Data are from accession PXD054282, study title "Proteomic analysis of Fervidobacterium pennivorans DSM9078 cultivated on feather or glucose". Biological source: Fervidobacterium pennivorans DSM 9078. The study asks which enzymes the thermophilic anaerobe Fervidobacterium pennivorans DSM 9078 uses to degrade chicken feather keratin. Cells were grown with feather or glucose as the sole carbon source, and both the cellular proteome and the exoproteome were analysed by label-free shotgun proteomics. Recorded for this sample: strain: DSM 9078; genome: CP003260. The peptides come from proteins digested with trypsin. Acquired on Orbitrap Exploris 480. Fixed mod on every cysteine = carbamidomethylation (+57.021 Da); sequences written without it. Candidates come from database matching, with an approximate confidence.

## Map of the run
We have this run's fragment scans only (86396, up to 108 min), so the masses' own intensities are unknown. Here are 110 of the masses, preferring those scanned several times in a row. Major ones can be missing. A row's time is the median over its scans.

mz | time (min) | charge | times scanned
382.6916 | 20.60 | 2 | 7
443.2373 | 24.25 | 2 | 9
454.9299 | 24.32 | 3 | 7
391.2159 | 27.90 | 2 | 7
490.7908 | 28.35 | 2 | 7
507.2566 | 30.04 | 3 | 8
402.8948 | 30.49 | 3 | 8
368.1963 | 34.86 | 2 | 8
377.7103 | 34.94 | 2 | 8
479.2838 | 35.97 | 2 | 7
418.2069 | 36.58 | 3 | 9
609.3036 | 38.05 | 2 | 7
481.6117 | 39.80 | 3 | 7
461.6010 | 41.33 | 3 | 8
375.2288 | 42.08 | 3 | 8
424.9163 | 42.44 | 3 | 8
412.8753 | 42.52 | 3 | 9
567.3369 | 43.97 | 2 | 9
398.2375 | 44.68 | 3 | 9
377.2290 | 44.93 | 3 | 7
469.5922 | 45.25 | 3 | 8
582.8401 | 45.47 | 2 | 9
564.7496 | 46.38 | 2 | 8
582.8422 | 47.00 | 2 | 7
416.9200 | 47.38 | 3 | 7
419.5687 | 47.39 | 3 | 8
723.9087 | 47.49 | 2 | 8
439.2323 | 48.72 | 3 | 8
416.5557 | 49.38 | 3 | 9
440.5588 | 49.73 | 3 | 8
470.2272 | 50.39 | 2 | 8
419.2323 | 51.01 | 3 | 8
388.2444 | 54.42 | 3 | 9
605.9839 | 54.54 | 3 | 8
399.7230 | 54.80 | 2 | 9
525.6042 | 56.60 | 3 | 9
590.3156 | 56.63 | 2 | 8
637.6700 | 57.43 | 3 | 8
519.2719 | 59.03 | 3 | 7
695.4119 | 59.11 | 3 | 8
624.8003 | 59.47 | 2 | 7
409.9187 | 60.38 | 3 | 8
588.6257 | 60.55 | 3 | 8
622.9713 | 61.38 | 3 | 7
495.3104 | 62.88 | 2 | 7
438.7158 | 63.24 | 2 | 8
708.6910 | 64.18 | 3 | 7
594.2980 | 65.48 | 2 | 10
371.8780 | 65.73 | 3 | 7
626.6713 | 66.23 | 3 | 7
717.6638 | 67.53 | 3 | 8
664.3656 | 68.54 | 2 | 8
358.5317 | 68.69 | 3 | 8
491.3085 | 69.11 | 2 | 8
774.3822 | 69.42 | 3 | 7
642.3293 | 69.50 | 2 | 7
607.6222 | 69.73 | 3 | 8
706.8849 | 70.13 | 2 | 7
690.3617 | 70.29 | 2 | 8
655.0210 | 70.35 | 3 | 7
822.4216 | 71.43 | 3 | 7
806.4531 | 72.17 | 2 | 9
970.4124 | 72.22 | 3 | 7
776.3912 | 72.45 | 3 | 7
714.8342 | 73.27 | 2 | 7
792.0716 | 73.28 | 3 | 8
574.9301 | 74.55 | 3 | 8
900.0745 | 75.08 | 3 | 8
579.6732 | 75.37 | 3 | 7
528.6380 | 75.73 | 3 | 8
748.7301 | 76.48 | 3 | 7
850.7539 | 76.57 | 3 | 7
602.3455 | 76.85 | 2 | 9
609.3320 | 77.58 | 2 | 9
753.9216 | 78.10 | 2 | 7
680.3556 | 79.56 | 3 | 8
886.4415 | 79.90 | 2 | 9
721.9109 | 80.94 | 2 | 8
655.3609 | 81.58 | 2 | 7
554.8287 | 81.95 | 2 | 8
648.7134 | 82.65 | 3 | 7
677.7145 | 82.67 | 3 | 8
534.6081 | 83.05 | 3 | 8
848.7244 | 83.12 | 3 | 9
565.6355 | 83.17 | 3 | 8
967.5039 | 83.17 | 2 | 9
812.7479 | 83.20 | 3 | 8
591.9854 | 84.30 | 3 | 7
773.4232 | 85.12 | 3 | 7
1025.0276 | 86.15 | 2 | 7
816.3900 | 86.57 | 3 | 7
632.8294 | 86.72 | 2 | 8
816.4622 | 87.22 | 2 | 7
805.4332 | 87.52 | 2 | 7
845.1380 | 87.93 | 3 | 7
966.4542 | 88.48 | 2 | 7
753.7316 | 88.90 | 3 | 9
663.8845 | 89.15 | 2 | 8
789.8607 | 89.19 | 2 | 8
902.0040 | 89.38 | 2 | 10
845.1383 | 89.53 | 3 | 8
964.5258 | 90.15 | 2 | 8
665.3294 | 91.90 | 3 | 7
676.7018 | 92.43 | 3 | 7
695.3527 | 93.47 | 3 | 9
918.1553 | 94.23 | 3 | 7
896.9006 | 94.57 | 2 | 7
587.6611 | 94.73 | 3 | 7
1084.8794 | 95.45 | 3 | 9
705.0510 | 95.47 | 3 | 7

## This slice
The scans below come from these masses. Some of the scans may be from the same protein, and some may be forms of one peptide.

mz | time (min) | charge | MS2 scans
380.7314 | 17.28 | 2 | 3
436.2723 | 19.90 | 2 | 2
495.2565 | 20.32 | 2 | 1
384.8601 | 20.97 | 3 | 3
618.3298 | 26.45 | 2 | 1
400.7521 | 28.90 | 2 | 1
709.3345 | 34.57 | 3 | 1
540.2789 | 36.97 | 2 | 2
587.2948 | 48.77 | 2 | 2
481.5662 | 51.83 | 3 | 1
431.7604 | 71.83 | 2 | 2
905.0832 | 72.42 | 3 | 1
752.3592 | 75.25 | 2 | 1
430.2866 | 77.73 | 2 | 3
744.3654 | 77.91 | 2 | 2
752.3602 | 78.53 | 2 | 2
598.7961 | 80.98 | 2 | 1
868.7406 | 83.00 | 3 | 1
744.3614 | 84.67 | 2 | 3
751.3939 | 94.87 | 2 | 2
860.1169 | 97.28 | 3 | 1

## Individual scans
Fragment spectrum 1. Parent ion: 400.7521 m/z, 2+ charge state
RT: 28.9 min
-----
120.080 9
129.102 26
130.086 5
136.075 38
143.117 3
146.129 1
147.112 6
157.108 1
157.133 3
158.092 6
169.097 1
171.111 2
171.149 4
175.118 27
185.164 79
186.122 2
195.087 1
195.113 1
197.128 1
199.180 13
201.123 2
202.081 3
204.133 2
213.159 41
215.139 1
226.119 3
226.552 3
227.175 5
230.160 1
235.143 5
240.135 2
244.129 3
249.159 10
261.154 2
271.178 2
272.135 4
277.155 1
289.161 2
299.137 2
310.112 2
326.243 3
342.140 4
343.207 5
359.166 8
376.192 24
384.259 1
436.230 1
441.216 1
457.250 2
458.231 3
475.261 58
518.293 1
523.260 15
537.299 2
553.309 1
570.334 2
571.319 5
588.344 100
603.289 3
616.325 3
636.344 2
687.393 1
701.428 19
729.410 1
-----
Top hit: VLIVSNR [high]
Interpreted peaks:
* 588.344 = y5
* 185.164 = a2
* 475.261 = y4
* 213.159 = b2
* 175.118 = y1
* 376.192 = y3
* 701.428 = y6
* 199.180 = int. LI-CO
* 359.166 = y3-NH3
* 158.092 = y1-NH3
* 227.175 = int. LI
* 571.319 = y5-NH3
* 272.135 = y2-NH3
* 458.231 = y4-NH3
* 202.081 = int. SN
* 326.243 = b3
* 570.334 = y5-H2O
* 457.250 = y4-H2O
* 289.161 = y2
* 157.108 = y1-H2O

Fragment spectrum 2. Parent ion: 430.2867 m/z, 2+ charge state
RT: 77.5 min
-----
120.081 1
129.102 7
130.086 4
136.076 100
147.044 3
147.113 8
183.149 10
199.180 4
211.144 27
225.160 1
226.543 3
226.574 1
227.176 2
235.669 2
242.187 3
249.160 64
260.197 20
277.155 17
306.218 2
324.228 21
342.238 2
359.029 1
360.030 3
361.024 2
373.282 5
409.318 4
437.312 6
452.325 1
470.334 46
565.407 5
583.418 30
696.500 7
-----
Top hit: YIIPLLK [high]
Interpreted peaks:
* 136.076 = imm. Y
* 249.160 = a2
* 470.334 = y4
* 583.418 = y5
* 211.144 = int. IP
* 324.228 = int. IIP
* 260.197 = y2
* 277.155 = b2
* 183.149 = int. IP-CO
* 147.113 = y1
* 129.102 = y1-H2O
* 696.500 = y6
* 437.312 = int. IIPL
* 373.282 = y3
* 199.180 = int. II-CO
* 130.086 = y1-NH3
* 242.187 = y2-H2O
* 227.176 = int. II
* 235.669 = y4++
* 452.325 = y4-H2O

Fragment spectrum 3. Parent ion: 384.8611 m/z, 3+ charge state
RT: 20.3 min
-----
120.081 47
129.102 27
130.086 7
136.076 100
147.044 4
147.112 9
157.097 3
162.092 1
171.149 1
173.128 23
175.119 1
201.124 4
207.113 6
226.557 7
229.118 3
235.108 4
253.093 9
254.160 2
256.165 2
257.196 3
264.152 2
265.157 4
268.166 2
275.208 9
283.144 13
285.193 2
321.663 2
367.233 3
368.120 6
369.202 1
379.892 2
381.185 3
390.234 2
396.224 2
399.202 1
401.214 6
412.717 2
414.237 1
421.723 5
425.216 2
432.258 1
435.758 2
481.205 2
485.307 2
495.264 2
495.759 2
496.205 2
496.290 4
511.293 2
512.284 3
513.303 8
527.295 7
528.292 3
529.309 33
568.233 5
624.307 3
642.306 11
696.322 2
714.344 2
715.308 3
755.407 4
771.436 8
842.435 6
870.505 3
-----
Top hit: YFSIDHDKK [high]
Interpreted peaks:
* 136.076 = imm. Y
* 120.081 = imm. F
* 129.102 = y1-H2O
* 173.128 = int. SI-CO
* 283.144 = a2
* 275.208 = y2
* 147.112 = y1
* 253.093 = int. DH
* 130.086 = y1-NH3
* 527.295 = y4
* 368.120 = int. DHD
* 207.113 = int. FS-CO
* 842.435 = y7
* 421.723 = y7++
* 755.407 = y6
* 201.124 = int. SI
* 235.108 = int. FS
* 624.307 = y5-H2O
* 229.118 = int. ID
* 257.196 = y2-H2O
* 381.185 = int. HDK
* 412.717 = y7-H2O++
* 264.152 = y4++
* 390.234 = y3
* 481.205 = int. IDHD
* 495.264 = y8++
* 321.663 = y5++
* 369.202 = y6-H2O++
Likely co-fragmented peptide: KGVVEIPREK (3+), giving b3 285.193, y3 432.258, b5 513.303, y4 529.309, y6 771.436, y7 870.505

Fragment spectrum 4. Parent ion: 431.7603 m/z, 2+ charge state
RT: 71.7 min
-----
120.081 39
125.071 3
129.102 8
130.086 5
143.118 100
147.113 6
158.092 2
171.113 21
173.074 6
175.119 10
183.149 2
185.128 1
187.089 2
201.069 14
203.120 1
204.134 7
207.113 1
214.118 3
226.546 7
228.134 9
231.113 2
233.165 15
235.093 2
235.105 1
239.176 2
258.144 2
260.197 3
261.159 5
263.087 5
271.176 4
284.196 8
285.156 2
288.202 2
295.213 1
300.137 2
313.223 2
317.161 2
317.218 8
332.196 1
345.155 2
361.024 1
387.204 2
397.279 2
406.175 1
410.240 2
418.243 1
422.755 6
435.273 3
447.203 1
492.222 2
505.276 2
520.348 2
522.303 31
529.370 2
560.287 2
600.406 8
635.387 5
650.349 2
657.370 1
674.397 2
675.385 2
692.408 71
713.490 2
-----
Top hit: GIGISFLR [high]
Interpreted peaks:
* 143.118 = a2
* 692.408 = y6
* 120.081 = imm. F
* 522.303 = y4
* 171.113 = b2
* 175.119 = y1
* 228.134 = b3
* 284.196 = int. IGI
* 422.755 = precursor-H2O++
* 635.387 = y5
* 271.176 = y2-NH3
* 435.273 = y3
* 675.385 = y6-NH3
* 505.276 = y4-NH3
* 674.397 = y6-H2O
* 258.144 = int. GIS
* 410.240 = b5-H2O
* 288.202 = y2
* 158.092 = y1-NH3
* 235.105 = int. SF
* 418.243 = y3-NH3
* 207.113 = int. SF-CO
Likely co-fragmented peptide: FLAVILGK (2+), giving y1 147.113, y2 204.134, b2 261.159, y3 317.218, b3 332.196, y5 529.370, y6 600.406, y7 713.490

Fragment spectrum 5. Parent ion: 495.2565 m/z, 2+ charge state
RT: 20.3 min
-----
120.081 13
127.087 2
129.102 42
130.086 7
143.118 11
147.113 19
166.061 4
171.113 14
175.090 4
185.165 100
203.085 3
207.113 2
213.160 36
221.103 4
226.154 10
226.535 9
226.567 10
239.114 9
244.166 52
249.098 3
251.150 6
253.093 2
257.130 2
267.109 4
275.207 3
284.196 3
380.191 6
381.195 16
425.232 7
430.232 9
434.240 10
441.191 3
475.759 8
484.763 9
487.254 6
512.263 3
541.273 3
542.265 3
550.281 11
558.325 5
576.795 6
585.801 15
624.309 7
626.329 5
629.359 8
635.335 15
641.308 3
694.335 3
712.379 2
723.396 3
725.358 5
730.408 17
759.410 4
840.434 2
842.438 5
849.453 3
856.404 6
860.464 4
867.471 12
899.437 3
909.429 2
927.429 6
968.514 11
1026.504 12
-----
Relative to scan 3, this peptide measures about 163.06 Da lighter. Shared peaks include scan 3's y1, y2 and y7.
Top hit: FSIDHDKK [low]
Interpreted peaks:
* 129.102 = y1-H2O
* 147.113 = y1
* 120.081 = imm. F
* 130.086 = y1-NH3
* 624.309 = y5-H2O
* 842.438 = y7
* 275.207 = y2
* 207.113 = a2

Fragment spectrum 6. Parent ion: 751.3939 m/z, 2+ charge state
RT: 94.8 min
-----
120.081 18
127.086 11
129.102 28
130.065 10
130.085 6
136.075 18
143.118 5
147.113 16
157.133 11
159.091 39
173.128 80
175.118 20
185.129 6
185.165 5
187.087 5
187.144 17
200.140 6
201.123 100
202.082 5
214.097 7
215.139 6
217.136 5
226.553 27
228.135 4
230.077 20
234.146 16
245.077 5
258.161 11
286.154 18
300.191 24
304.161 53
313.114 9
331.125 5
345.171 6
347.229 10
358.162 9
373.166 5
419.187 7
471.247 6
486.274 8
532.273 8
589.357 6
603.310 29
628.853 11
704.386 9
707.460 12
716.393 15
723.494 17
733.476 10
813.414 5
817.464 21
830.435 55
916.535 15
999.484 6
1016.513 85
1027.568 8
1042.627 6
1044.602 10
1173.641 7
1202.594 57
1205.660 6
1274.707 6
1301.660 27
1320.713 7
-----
Top hit: TVVWWNIALDER [high]
Interpreted peaks:
* 201.123 = b2
* 1016.513 = y8
* 173.128 = a2
* 1202.594 = y9
* 830.435 = y7
* 304.161 = y2
* 159.091 = imm. W
* 603.310 = y5
* 1301.660 = y10
* 300.191 = b3
* 175.118 = y1
* 286.154 = y2-H2O
* 716.393 = y6
* 157.133 = int. IA-CO
* 358.162 = int. LDE
* 486.274 = b4
* 532.273 = y4
* 419.187 = y3
* 200.140 = int. NI-CO
* 185.129 = int. IA
* 999.484 = y8-NH3
* 345.171 = int. WW-CO
* 245.077 = int. DE
* 373.166 = int. WW
* 813.414 = y7-NH3
* 228.135 = int. NI

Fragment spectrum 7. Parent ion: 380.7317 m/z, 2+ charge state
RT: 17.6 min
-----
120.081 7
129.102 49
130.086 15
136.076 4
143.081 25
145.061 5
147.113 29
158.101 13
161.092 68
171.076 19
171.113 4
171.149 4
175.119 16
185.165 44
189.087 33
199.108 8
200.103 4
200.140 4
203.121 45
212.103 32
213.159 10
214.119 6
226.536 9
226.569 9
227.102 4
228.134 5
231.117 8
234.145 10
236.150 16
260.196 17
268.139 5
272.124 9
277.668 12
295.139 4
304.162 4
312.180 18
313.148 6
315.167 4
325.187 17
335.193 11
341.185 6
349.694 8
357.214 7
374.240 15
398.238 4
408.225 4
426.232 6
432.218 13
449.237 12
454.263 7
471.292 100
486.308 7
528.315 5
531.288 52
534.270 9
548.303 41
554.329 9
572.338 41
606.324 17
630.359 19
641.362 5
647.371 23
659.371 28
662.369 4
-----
Top hit: IVVNTSK [high]
Interpreted peaks:
* 129.102 = y1-H2O
* 185.165 = a2
* 548.303 = y5
* 147.113 = y1
* 647.371 = y6
* 130.086 = y1-NH3
* 449.237 = y4
* 335.193 = y3
* 213.159 = b2
* 234.145 = y2

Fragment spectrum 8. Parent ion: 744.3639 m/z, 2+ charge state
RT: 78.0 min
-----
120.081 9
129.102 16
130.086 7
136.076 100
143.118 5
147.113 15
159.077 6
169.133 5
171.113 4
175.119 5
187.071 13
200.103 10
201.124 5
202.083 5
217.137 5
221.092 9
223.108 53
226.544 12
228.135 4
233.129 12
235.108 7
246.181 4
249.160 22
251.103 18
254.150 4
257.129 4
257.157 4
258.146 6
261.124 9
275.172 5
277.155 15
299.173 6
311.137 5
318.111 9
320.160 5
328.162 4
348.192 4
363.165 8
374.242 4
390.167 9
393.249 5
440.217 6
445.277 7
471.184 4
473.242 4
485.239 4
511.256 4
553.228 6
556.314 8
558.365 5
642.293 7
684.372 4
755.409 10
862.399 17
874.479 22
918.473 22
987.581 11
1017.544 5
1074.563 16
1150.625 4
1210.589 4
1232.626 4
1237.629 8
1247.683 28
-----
Top hit: SYYGVYAQYFVK [high]
Interpreted peaks:
* 136.076 = imm. Y
* 223.108 = a2
* 918.473 = y7
* 251.103 = b2
* 1074.563 = y9
* 129.102 = y1-H2O
* 147.113 = y1
* 200.103 = int. AQ
* 755.409 = y6
* 120.081 = imm. F
* 221.092 = int. YG
* 556.314 = y4
* 1237.629 = y10
* 363.165 = int. YAQ
* 235.108 = int. YA
* 130.086 = y1-NH3
* 393.249 = y3
* 311.137 = int. YF
* 320.160 = int. YGV
* 1017.544 = y8
* 684.372 = y5
* 246.181 = y2
* 471.184 = b4

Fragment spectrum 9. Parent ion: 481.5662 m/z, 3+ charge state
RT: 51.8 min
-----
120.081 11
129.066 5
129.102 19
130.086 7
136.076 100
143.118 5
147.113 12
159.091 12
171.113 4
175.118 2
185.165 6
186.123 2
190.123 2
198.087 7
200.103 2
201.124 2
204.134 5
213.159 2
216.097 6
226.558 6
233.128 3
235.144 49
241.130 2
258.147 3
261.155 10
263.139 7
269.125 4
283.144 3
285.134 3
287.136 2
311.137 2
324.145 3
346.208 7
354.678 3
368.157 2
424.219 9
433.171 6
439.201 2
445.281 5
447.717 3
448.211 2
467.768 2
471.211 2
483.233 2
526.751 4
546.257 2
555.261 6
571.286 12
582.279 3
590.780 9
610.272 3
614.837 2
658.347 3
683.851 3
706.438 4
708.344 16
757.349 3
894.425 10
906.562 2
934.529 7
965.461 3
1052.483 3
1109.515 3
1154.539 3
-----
Top hit: YVAGSAWHFYGGK [high]
Interpreted peaks:
* 136.076 = imm. Y
* 235.144 = a2
* 129.102 = y1-H2O
* 708.344 = y6
* 159.091 = imm. W
* 571.286 = y5
* 147.113 = y1
* 120.081 = imm. F
* 261.155 = y3
* 894.425 = y7
* 424.219 = y4
* 590.780 = y11++
* 130.086 = y1-NH3
* 263.139 = b2
* 198.087 = int. AGS-H2O
* 216.097 = int. AGS
* 555.261 = y10++
* 204.134 = y2
* 129.066 = int. AG
* 143.118 = int. VA-CO
* 526.751 = y9++
* 171.113 = int. VA
* 965.461 = y8
* 1109.515 = y10
* 447.717 = y7++
* 285.134 = int. HF
* 283.144 = int. FY-CO
* 354.678 = y6++
* 324.145 = int. WH
* 483.233 = y8++
* 287.136 = int. AGSA
* 471.211 = int. WHF
* 186.123 = y2-H2O
* 311.137 = int. FY
* 439.201 = y7-NH3++
* 546.257 = y10-H2O++

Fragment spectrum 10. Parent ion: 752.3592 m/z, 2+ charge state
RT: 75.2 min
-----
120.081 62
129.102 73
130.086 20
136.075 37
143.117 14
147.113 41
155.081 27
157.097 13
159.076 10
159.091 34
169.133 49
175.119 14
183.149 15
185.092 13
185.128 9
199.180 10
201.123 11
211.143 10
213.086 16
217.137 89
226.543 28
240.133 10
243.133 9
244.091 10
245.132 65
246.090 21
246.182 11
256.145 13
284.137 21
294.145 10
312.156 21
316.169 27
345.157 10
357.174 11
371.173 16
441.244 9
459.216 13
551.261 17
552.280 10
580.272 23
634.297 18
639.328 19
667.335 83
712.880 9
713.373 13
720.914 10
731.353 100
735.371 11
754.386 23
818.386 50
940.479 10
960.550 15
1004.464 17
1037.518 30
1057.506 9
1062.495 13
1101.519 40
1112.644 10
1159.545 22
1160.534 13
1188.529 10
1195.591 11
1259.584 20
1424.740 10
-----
Top hit: IMASPWSPPGWM[Oxidation]K [high]
Interpreted peaks:
* 731.353 = y6
* 217.137 = a2
* 129.102 = y1-H2O
* 245.132 = b2
* 818.386 = y7
* 147.113 = y1
* 1101.519 = y9
* 159.091 = imm. W
* 1037.518 = y9-CH4SO
* 316.169 = b3
* 754.386 = y7-CH4SO
* 1259.584 = y11
* 130.086 = y1-NH3
* 634.297 = y5
* 1004.464 = y8
* 551.261 = y9++
* 371.173 = int. SPW
* 1195.591 = y11-CH4SO
* 294.145 = y2

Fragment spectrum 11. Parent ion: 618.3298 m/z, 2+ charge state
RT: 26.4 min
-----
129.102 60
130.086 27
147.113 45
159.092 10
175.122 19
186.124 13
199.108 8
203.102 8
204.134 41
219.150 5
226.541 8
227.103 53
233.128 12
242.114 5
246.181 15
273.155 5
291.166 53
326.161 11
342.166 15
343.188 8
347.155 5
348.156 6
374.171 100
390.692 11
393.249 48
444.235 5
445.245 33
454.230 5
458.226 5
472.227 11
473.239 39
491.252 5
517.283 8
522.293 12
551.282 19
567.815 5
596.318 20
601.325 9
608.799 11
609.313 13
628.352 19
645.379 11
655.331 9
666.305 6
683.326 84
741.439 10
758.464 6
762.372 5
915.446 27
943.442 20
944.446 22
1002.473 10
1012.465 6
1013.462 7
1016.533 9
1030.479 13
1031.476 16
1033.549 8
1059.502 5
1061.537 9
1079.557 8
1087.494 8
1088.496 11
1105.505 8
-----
Top hit: TTGSMIGGSLRR [fairly high]
Interpreted peaks:
* 628.352 = y6-NH3
* 175.122 = y1
* 609.313 = precursor-H2O++
* 645.379 = y6
* 741.439 = y7-NH3
* 1061.537 = b11
* 1016.533 = y10-NH3
* 203.102 = b2
* 1033.549 = y10
* 517.283 = y10++
* 758.464 = y7
* 567.815 = y11++
* 242.114 = b3-H2O
* 347.155 = b4

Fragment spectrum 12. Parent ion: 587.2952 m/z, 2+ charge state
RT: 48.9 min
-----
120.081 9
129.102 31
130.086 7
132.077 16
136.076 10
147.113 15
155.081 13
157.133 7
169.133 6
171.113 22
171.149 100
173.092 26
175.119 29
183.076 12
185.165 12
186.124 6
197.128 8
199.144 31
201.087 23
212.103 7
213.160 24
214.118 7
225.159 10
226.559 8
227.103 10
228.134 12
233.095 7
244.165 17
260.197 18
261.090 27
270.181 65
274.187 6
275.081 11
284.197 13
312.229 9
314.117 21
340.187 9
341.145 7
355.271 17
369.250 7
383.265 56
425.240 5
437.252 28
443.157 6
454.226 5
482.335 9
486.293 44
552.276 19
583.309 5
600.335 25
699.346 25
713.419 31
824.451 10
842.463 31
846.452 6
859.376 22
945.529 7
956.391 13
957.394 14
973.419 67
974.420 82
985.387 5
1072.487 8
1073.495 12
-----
Top hit: EAMEINPELK [high]
Interpreted peaks:
* 486.293 = y4
* 129.102 = y1-H2O
* 713.419 = y6
* 842.463 = y7
* 173.092 = a2
* 600.335 = y5
* 201.087 = b2
* 314.117 = b3-H2O
* 260.197 = y2
* 147.113 = y1
* 183.076 = b2-H2O
* 824.451 = y7-H2O
* 340.187 = int. PEL
* 341.145 = int. NPE
* 130.086 = y1-NH3
* 443.157 = b4-H2O
* 454.226 = int. EINP
* 583.309 = y5-NH3
Likely co-fragmented peptide: VVNCFDYVR (2+), giving y1 175.119, b2 199.144, y2 274.187, y3 437.252, y4 552.276, y5 699.346, y6 859.376, y7 973.419, y8 1072.487

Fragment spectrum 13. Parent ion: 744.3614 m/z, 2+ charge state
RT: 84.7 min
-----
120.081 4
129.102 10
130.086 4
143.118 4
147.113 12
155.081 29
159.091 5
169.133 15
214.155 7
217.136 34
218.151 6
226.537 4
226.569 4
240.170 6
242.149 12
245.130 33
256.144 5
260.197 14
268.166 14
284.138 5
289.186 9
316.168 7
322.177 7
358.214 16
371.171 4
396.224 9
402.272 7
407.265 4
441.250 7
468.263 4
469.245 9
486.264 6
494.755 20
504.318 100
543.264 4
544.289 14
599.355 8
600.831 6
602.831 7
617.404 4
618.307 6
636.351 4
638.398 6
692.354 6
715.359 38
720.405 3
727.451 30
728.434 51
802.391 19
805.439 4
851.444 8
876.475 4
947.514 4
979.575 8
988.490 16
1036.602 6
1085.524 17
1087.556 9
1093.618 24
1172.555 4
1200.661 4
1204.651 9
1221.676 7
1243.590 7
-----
Compared with scan 10, the neutral mass is about 16.00 Da lighter. Recurring here: that scan's b2, b3 and y1. Moved by the same mass, divided by the ion's charge: that scan's y5 to 618.307, y6 to 715.359, y7 to 802.391, y9 to 1085.524, y9++ to 543.264.
Top hit: IMASPWSPPGWMK [high]
Interpreted peaks:
* 715.359 = y6
* 217.136 = a2
* 245.130 = b2
* 802.391 = y7
* 1085.524 = y9
* 147.113 = y1
* 129.102 = y1-H2O
* 316.168 = b3
* 1243.590 = y11
* 618.307 = y5
* 159.091 = imm. W
* 543.264 = y9++
* 1172.555 = y10
* 130.086 = y1-NH3
* 371.171 = int. SPW

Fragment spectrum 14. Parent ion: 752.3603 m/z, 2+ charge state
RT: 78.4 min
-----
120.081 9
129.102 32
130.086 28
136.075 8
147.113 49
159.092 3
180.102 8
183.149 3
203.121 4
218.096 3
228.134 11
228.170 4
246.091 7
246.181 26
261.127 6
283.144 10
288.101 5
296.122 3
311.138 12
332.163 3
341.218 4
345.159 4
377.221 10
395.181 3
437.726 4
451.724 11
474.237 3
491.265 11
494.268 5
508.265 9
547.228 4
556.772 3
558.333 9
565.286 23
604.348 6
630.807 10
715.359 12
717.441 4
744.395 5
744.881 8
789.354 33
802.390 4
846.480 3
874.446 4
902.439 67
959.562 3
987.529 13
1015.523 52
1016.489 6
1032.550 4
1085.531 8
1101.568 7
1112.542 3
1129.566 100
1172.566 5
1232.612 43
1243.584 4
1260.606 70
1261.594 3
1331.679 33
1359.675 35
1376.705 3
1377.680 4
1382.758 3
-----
Against scan 13, the neutral mass is about 16.00 Da heavier. Shared peaks include scan 13's y1, y6, y7, y9 and y11. Moved by the same mass: that scan's b2 to 261.127, b3 to 332.163.
Top hit: IM[Oxidation]ASPWSPPGWMK [high]
Interpreted peaks:
* 147.113 = y1
* 789.354 = b7
* 129.102 = y1-H2O
* 130.086 = y1-NH3
* 715.359 = y6
* 1085.531 = y9
* 261.127 = b2
* 1243.584 = y11
* 802.390 = y7
* 332.163 = b3
* 159.092 = imm. W

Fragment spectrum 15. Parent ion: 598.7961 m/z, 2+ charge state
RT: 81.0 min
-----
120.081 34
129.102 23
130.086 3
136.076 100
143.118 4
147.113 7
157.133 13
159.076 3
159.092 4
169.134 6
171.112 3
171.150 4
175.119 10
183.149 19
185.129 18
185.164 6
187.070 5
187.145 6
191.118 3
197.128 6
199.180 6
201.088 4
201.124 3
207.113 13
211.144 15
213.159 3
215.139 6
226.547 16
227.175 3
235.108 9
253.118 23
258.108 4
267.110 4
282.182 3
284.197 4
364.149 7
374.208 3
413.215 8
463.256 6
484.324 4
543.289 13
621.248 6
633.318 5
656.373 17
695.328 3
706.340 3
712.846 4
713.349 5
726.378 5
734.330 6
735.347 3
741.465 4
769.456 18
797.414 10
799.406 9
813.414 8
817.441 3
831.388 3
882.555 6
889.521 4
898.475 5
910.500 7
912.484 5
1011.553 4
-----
Top hit: AYEAEGIPIYA [medium]
Interpreted peaks:
* 136.076 = imm. Y
* 253.118 = y2
* 207.113 = a2
* 235.108 = b2
* 364.149 = b3
* 734.330 = b7
* 621.248 = b6
* 463.256 = y4
* 258.108 = int. AEG
* 706.340 = a7
* 374.208 = int. PIY
* 831.388 = b8

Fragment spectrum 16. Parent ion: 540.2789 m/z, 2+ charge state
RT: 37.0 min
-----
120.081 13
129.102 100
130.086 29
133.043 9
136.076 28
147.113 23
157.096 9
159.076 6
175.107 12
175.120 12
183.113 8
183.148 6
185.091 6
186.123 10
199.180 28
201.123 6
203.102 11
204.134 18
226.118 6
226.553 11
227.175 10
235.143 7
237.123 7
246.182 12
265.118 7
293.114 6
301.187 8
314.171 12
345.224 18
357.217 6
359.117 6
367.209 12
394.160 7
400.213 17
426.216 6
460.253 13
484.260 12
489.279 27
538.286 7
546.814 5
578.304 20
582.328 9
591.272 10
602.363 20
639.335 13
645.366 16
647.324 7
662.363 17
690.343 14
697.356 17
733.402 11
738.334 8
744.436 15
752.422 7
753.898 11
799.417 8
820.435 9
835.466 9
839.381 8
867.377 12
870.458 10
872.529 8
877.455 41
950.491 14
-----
Relative to scan 11, this peptide measures about 156.10 Da lighter. The peaks in common include that scan's b2 and y1. Moved by the same mass: that scan's y6 to 489.279 (y5 here), y7 to 602.363 (y6 here), y10 to 877.455 (y9 here).
Top hit: TTGSMIGGSLR [high]
Interpreted peaks:
* 877.455 = y9
* 489.279 = y5
* 602.363 = y6
* 367.209 = y7++
* 175.107 = a2
* 175.120 = y1
* 733.402 = y7
* 203.102 = b2
* 820.435 = y8
* 185.091 = b2-H2O
Likely co-fragmented peptide: ILDDAGYKVGKDGIR (3+), giving b2 227.175, y3 345.224, y4 460.253, y6 645.366, y7 744.436, y8 872.529

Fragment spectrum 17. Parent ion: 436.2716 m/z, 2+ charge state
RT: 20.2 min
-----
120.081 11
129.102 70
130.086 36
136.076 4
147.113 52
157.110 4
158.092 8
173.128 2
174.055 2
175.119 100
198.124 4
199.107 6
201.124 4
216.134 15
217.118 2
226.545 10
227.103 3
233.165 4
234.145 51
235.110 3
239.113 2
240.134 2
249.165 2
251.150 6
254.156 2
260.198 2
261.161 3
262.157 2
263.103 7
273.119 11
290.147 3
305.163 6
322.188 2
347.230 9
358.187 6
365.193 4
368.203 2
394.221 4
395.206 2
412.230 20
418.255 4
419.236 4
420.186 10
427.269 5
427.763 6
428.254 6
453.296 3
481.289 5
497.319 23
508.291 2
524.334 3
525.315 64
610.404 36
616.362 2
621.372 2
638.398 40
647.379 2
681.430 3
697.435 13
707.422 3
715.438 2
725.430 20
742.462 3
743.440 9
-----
Top hit: RGPTILSK [high]
Interpreted peaks:
* 129.102 = y1-H2O
* 525.315 = b5
* 147.113 = y1
* 234.145 = y2
* 638.398 = b6
* 610.404 = a6
* 130.086 = y1-NH3
* 497.319 = a5
* 412.230 = b4
* 725.430 = b7
* 216.134 = y2-H2O
* 697.435 = a7
* 347.230 = y3
* 199.107 = int. PT
* 427.763 = precursor-NH3++
* 427.269 = precursor-H2O++
* 394.221 = b4-H2O
* 201.124 = int. LS
* 707.422 = b7-H2O
* 508.291 = b5-NH3
* 621.372 = b6-NH3
* 254.156 = b5-H2O++
* 715.438 = y7
* 217.118 = y2-NH3
* 173.128 = int. LS-CO
* 395.206 = b4-NH3

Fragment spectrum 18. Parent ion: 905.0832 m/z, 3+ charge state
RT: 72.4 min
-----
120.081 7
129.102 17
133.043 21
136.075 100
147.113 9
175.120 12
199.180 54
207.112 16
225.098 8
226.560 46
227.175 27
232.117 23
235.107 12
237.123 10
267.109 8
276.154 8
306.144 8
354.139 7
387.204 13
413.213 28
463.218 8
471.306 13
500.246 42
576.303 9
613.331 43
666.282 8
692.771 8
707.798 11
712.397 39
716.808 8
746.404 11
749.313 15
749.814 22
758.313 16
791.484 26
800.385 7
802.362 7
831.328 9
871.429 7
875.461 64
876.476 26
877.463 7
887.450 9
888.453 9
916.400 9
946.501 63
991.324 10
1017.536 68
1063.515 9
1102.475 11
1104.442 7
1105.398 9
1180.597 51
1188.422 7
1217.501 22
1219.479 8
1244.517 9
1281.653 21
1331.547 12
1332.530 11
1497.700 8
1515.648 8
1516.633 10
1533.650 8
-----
Top hit: ILCYDHNWDNTTYAAYVLSHEK [high]
Interpreted peaks:
* 136.075 = imm. Y
* 1017.536 = y9
* 875.461 = y7
* 946.501 = y8
* 199.180 = a2
* 1180.597 = y10
* 613.331 = y5
* 500.246 = y4
* 712.397 = y6
* 413.213 = y3
* 227.175 = b2
* 1217.501 = b9
* 1281.653 = y11
* 133.043 = imm. C(cam)
* 129.102 = y1-H2O
* 207.112 = y3++
* 758.313 = b12-H2O++
* 387.204 = b3
* 235.107 = int. YA
* 1331.547 = b10
* 1102.475 = b8
* 707.798 = b11-H2O++
* 1516.633 = b12-NH3
* 916.400 = b7
* 147.113 = y1
* 267.109 = int. HE
* 716.808 = b11++
* 1515.648 = b12-H2O
* 276.154 = y2
* 225.098 = int. SH
* 666.282 = b10++
* 306.144 = int. YAA
* 1533.650 = b12
* 802.362 = b6
* 354.139 = int. SHE

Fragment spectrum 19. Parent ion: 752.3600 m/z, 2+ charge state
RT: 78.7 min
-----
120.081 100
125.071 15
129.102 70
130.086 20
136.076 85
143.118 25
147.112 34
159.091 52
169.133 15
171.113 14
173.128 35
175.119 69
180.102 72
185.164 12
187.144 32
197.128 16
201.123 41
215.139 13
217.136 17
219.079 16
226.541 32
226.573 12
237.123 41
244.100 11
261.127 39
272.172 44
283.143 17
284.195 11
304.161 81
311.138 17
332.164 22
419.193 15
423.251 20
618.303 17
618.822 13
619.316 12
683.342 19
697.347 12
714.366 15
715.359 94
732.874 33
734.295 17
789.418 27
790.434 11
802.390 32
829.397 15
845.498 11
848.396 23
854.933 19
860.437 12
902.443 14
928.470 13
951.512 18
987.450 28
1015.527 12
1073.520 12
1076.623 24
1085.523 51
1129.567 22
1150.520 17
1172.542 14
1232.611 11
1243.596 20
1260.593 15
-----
Same precursor as scan 14 and at about the same time. The peaks in common include that scan's b2, b3, y1, y6, y7, y9 and y11.
Top hit: IM[Oxidation]ASPWSPPGWMK [high]
Interpreted peaks:
* 715.359 = y6
* 129.102 = y1-H2O
* 159.091 = imm. W
* 1085.523 = y9
* 261.127 = b2
* 147.112 = y1
* 802.390 = y7
* 332.164 = b3
* 1243.596 = y11
* 130.086 = y1-NH3
* 618.303 = y5
* 197.128 = b2-CH4SO
* 419.193 = b4
* 1172.542 = y10

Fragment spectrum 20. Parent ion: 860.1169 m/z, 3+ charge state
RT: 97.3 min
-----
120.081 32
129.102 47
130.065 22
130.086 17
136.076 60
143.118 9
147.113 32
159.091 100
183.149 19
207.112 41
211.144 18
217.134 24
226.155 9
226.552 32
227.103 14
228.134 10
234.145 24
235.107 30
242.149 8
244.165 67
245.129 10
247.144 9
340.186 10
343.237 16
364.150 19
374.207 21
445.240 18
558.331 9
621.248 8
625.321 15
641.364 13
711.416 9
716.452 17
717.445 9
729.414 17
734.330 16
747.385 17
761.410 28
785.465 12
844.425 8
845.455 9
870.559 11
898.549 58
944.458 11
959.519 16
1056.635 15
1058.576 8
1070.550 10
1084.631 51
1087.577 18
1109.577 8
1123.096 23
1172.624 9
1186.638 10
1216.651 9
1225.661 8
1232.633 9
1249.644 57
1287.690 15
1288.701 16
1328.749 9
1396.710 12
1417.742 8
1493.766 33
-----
Top hit: AYEAEGIPIYAITVQNEPLYVPK [high]
Interpreted peaks:
* 244.165 = y2
* 136.076 = imm. Y
* 129.102 = y1-H2O
* 207.112 = a2
* 147.113 = y1
* 235.107 = b2
* 374.207 = int. PIY
* 364.150 = b3
* 1087.577 = y9
* 130.086 = y1-NH3
* 1288.701 = y11 iso1
* 343.237 = y3
* 959.519 = y8
* 734.330 = b7
* 1287.690 = y11
* 1070.550 = y9-NH3
* 1186.638 = y10
* 340.186 = int. EPL
* 558.331 = int. PIYAI
* 1172.624 = y21++
* 226.155 = y2-H2O
* 621.248 = b6

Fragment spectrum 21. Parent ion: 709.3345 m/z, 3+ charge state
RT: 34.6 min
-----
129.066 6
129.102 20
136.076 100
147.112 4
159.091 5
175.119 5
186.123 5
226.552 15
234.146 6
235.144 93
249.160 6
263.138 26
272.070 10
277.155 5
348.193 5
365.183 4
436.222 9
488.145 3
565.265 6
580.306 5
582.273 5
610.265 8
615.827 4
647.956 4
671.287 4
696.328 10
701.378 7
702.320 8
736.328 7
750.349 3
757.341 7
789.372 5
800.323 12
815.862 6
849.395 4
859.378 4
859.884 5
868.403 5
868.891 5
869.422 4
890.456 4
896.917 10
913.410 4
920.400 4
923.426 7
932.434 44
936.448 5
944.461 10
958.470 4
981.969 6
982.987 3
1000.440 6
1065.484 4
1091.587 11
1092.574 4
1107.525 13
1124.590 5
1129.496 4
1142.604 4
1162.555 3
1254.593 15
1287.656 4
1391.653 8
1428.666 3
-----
Against scan 9, this peptide measures about 683.30 Da heavier. Shared peaks include that scan's b2 and y1. Shifted by that mass, divided by the ion's charge: that scan's y3 to 944.461 (y9 here), y4 to 1107.525 (y10 here), y5 to 1254.593 (y11 here), y6 to 1391.653 (y12 here), y6++ to 696.328 (y12++ here).
Top hit: YVAGSAWHFYGGKHEAMSK [high]
Interpreted peaks:
* 136.076 = imm. Y
* 235.144 = a2
* 932.434 = y17++
* 263.138 = b2
* 129.102 = y1-H2O
* 1254.593 = y11
* 1107.525 = y10
* 896.917 = y16++
* 696.328 = y12++
* 944.461 = y9
* 436.222 = y4
* 1391.653 = y12
* 702.320 = y6
* 923.426 = y17-H2O++
* 234.146 = y2
* 981.969 = y18++
* 129.066 = int. AG
* 565.265 = y5
* 859.884 = y15-NH3++
* 868.403 = y15++
* 186.123 = int. GK
* 159.091 = imm. W
* 789.372 = y13++
* 365.183 = y3
* 147.112 = y1
* 869.422 = y8-H2O

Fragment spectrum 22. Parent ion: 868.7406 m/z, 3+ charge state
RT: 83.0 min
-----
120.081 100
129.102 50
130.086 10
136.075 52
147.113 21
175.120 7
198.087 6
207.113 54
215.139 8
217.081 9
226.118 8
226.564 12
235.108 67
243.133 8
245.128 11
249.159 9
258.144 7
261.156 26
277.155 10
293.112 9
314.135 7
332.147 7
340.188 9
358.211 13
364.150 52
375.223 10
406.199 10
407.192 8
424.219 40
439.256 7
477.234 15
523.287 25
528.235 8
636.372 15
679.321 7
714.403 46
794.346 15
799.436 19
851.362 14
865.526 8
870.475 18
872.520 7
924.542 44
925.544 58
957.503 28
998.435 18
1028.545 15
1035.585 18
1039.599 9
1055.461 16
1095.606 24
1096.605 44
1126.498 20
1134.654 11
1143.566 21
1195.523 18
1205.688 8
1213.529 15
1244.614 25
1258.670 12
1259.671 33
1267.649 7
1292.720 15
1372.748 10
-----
Top hit: KYQQMDGFGASFTDASAYLVYNK [high]
Interpreted peaks:
* 120.081 = imm. F
* 136.075 = imm. Y
* 129.102 = y1-H2O
* 424.219 = y3
* 957.503 = y8
* 261.156 = y2
* 523.287 = y4
* 1244.614 = y11
* 147.113 = y1
* 1143.566 = y10
* 1126.498 = b10
* 799.436 = y6
* 870.475 = y7
* 998.435 = b8
* 1195.523 = b11-H2O
* 1055.461 = b9
* 1028.545 = y9
* 794.346 = b6
* 1213.529 = b11
* 636.372 = y5
* 277.155 = int. YL
* 130.086 = y1-NH3
* 249.159 = int. YL-CO
* 217.081 = int. TD
* 407.192 = y3-NH3
* 528.235 = b9++
* 679.321 = b5
Likely co-fragmented peptide: AYELYGNPLPEIVEK (2+), giving b2 235.108, b3 364.150, y3 375.223, b4 477.234, y6 714.403, y8 924.542, y10 1095.606, y11 1258.670

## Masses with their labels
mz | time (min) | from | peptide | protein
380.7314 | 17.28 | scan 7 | IVVNTSK | O-glycosyl hydrolase (H9UAQ0)
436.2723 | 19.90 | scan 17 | RGPTILSK | O-glycosyl hydrolase (H9UAQ0)
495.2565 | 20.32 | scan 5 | FSIDHDKK (uncertain) | O-glycosyl hydrolase (H9UAQ0), if the peptide is right
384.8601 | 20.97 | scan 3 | YFSIDHDKK | O-glycosyl hydrolase (H9UAQ0)
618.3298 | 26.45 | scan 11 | TTGSMIGGSLRR | O-glycosyl hydrolase (H9UAQ0)
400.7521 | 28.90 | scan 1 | VLIVSNR | O-glycosyl hydrolase (H9UAQ0)
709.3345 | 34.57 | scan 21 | YVAGSAWHFYGGKHEAMSK | O-glycosyl hydrolase (H9UAQ0)
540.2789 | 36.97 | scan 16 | TTGSMIGGSLR | O-glycosyl hydrolase (H9UAQ0)
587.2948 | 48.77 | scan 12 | EAMEINPELK | O-glycosyl hydrolase (H9UAQ0)
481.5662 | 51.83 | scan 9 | YVAGSAWHFYGGK | O-glycosyl hydrolase (H9UAQ0)
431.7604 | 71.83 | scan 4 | GIGISFLR | O-glycosyl hydrolase (H9UAQ0)
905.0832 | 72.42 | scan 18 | ILCYDHNWDNTTYAAYVLSHEK | O-glycosyl hydrolase (H9UAQ0)
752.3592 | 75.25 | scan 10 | IMASPWSPPGWM[Oxidation]K | O-glycosyl hydrolase (H9UAQ0)
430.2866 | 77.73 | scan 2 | YIIPLLK | O-glycosyl hydrolase (H9UAQ0)
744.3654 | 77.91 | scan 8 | SYYGVYAQYFVK | O-glycosyl hydrolase (H9UAQ0)
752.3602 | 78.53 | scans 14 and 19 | IM[Oxidation]ASPWSPPGWMK | O-glycosyl hydrolase (H9UAQ0)
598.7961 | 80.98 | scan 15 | AYEAEGIPIYA (uncertain) | O-glycosyl hydrolase (H9UAQ0), if the peptide is right
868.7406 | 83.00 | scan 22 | KYQQMDGFGASFTDASAYLVYNK | O-glycosyl hydrolase (H9UAQ0)
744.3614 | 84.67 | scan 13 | IMASPWSPPGWMK | O-glycosyl hydrolase (H9UAQ0)
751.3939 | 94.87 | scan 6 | TVVWWNIALDER | O-glycosyl hydrolase (H9UAQ0)
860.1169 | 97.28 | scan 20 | AYEAEGIPIYAITVQNEPLYVPK | O-glycosyl hydrolase (H9UAQ0)

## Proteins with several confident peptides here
- Scans 1, 2, 3, 4, 6, 7, 8, 9, 10, 11, 12, 13, 14, 16, 17, 18, 19, 20, 21 and 22: 17 peptides of O-glycosyl hydrolase (Ferpe_0453, H9UAQ0). These scans cover residues 82-111, 130-137, 167-229, 233-255, 288-309, 313-331, 376-395 and 456-462 of its 495 residues. Scans 5 and 15 may belong here too.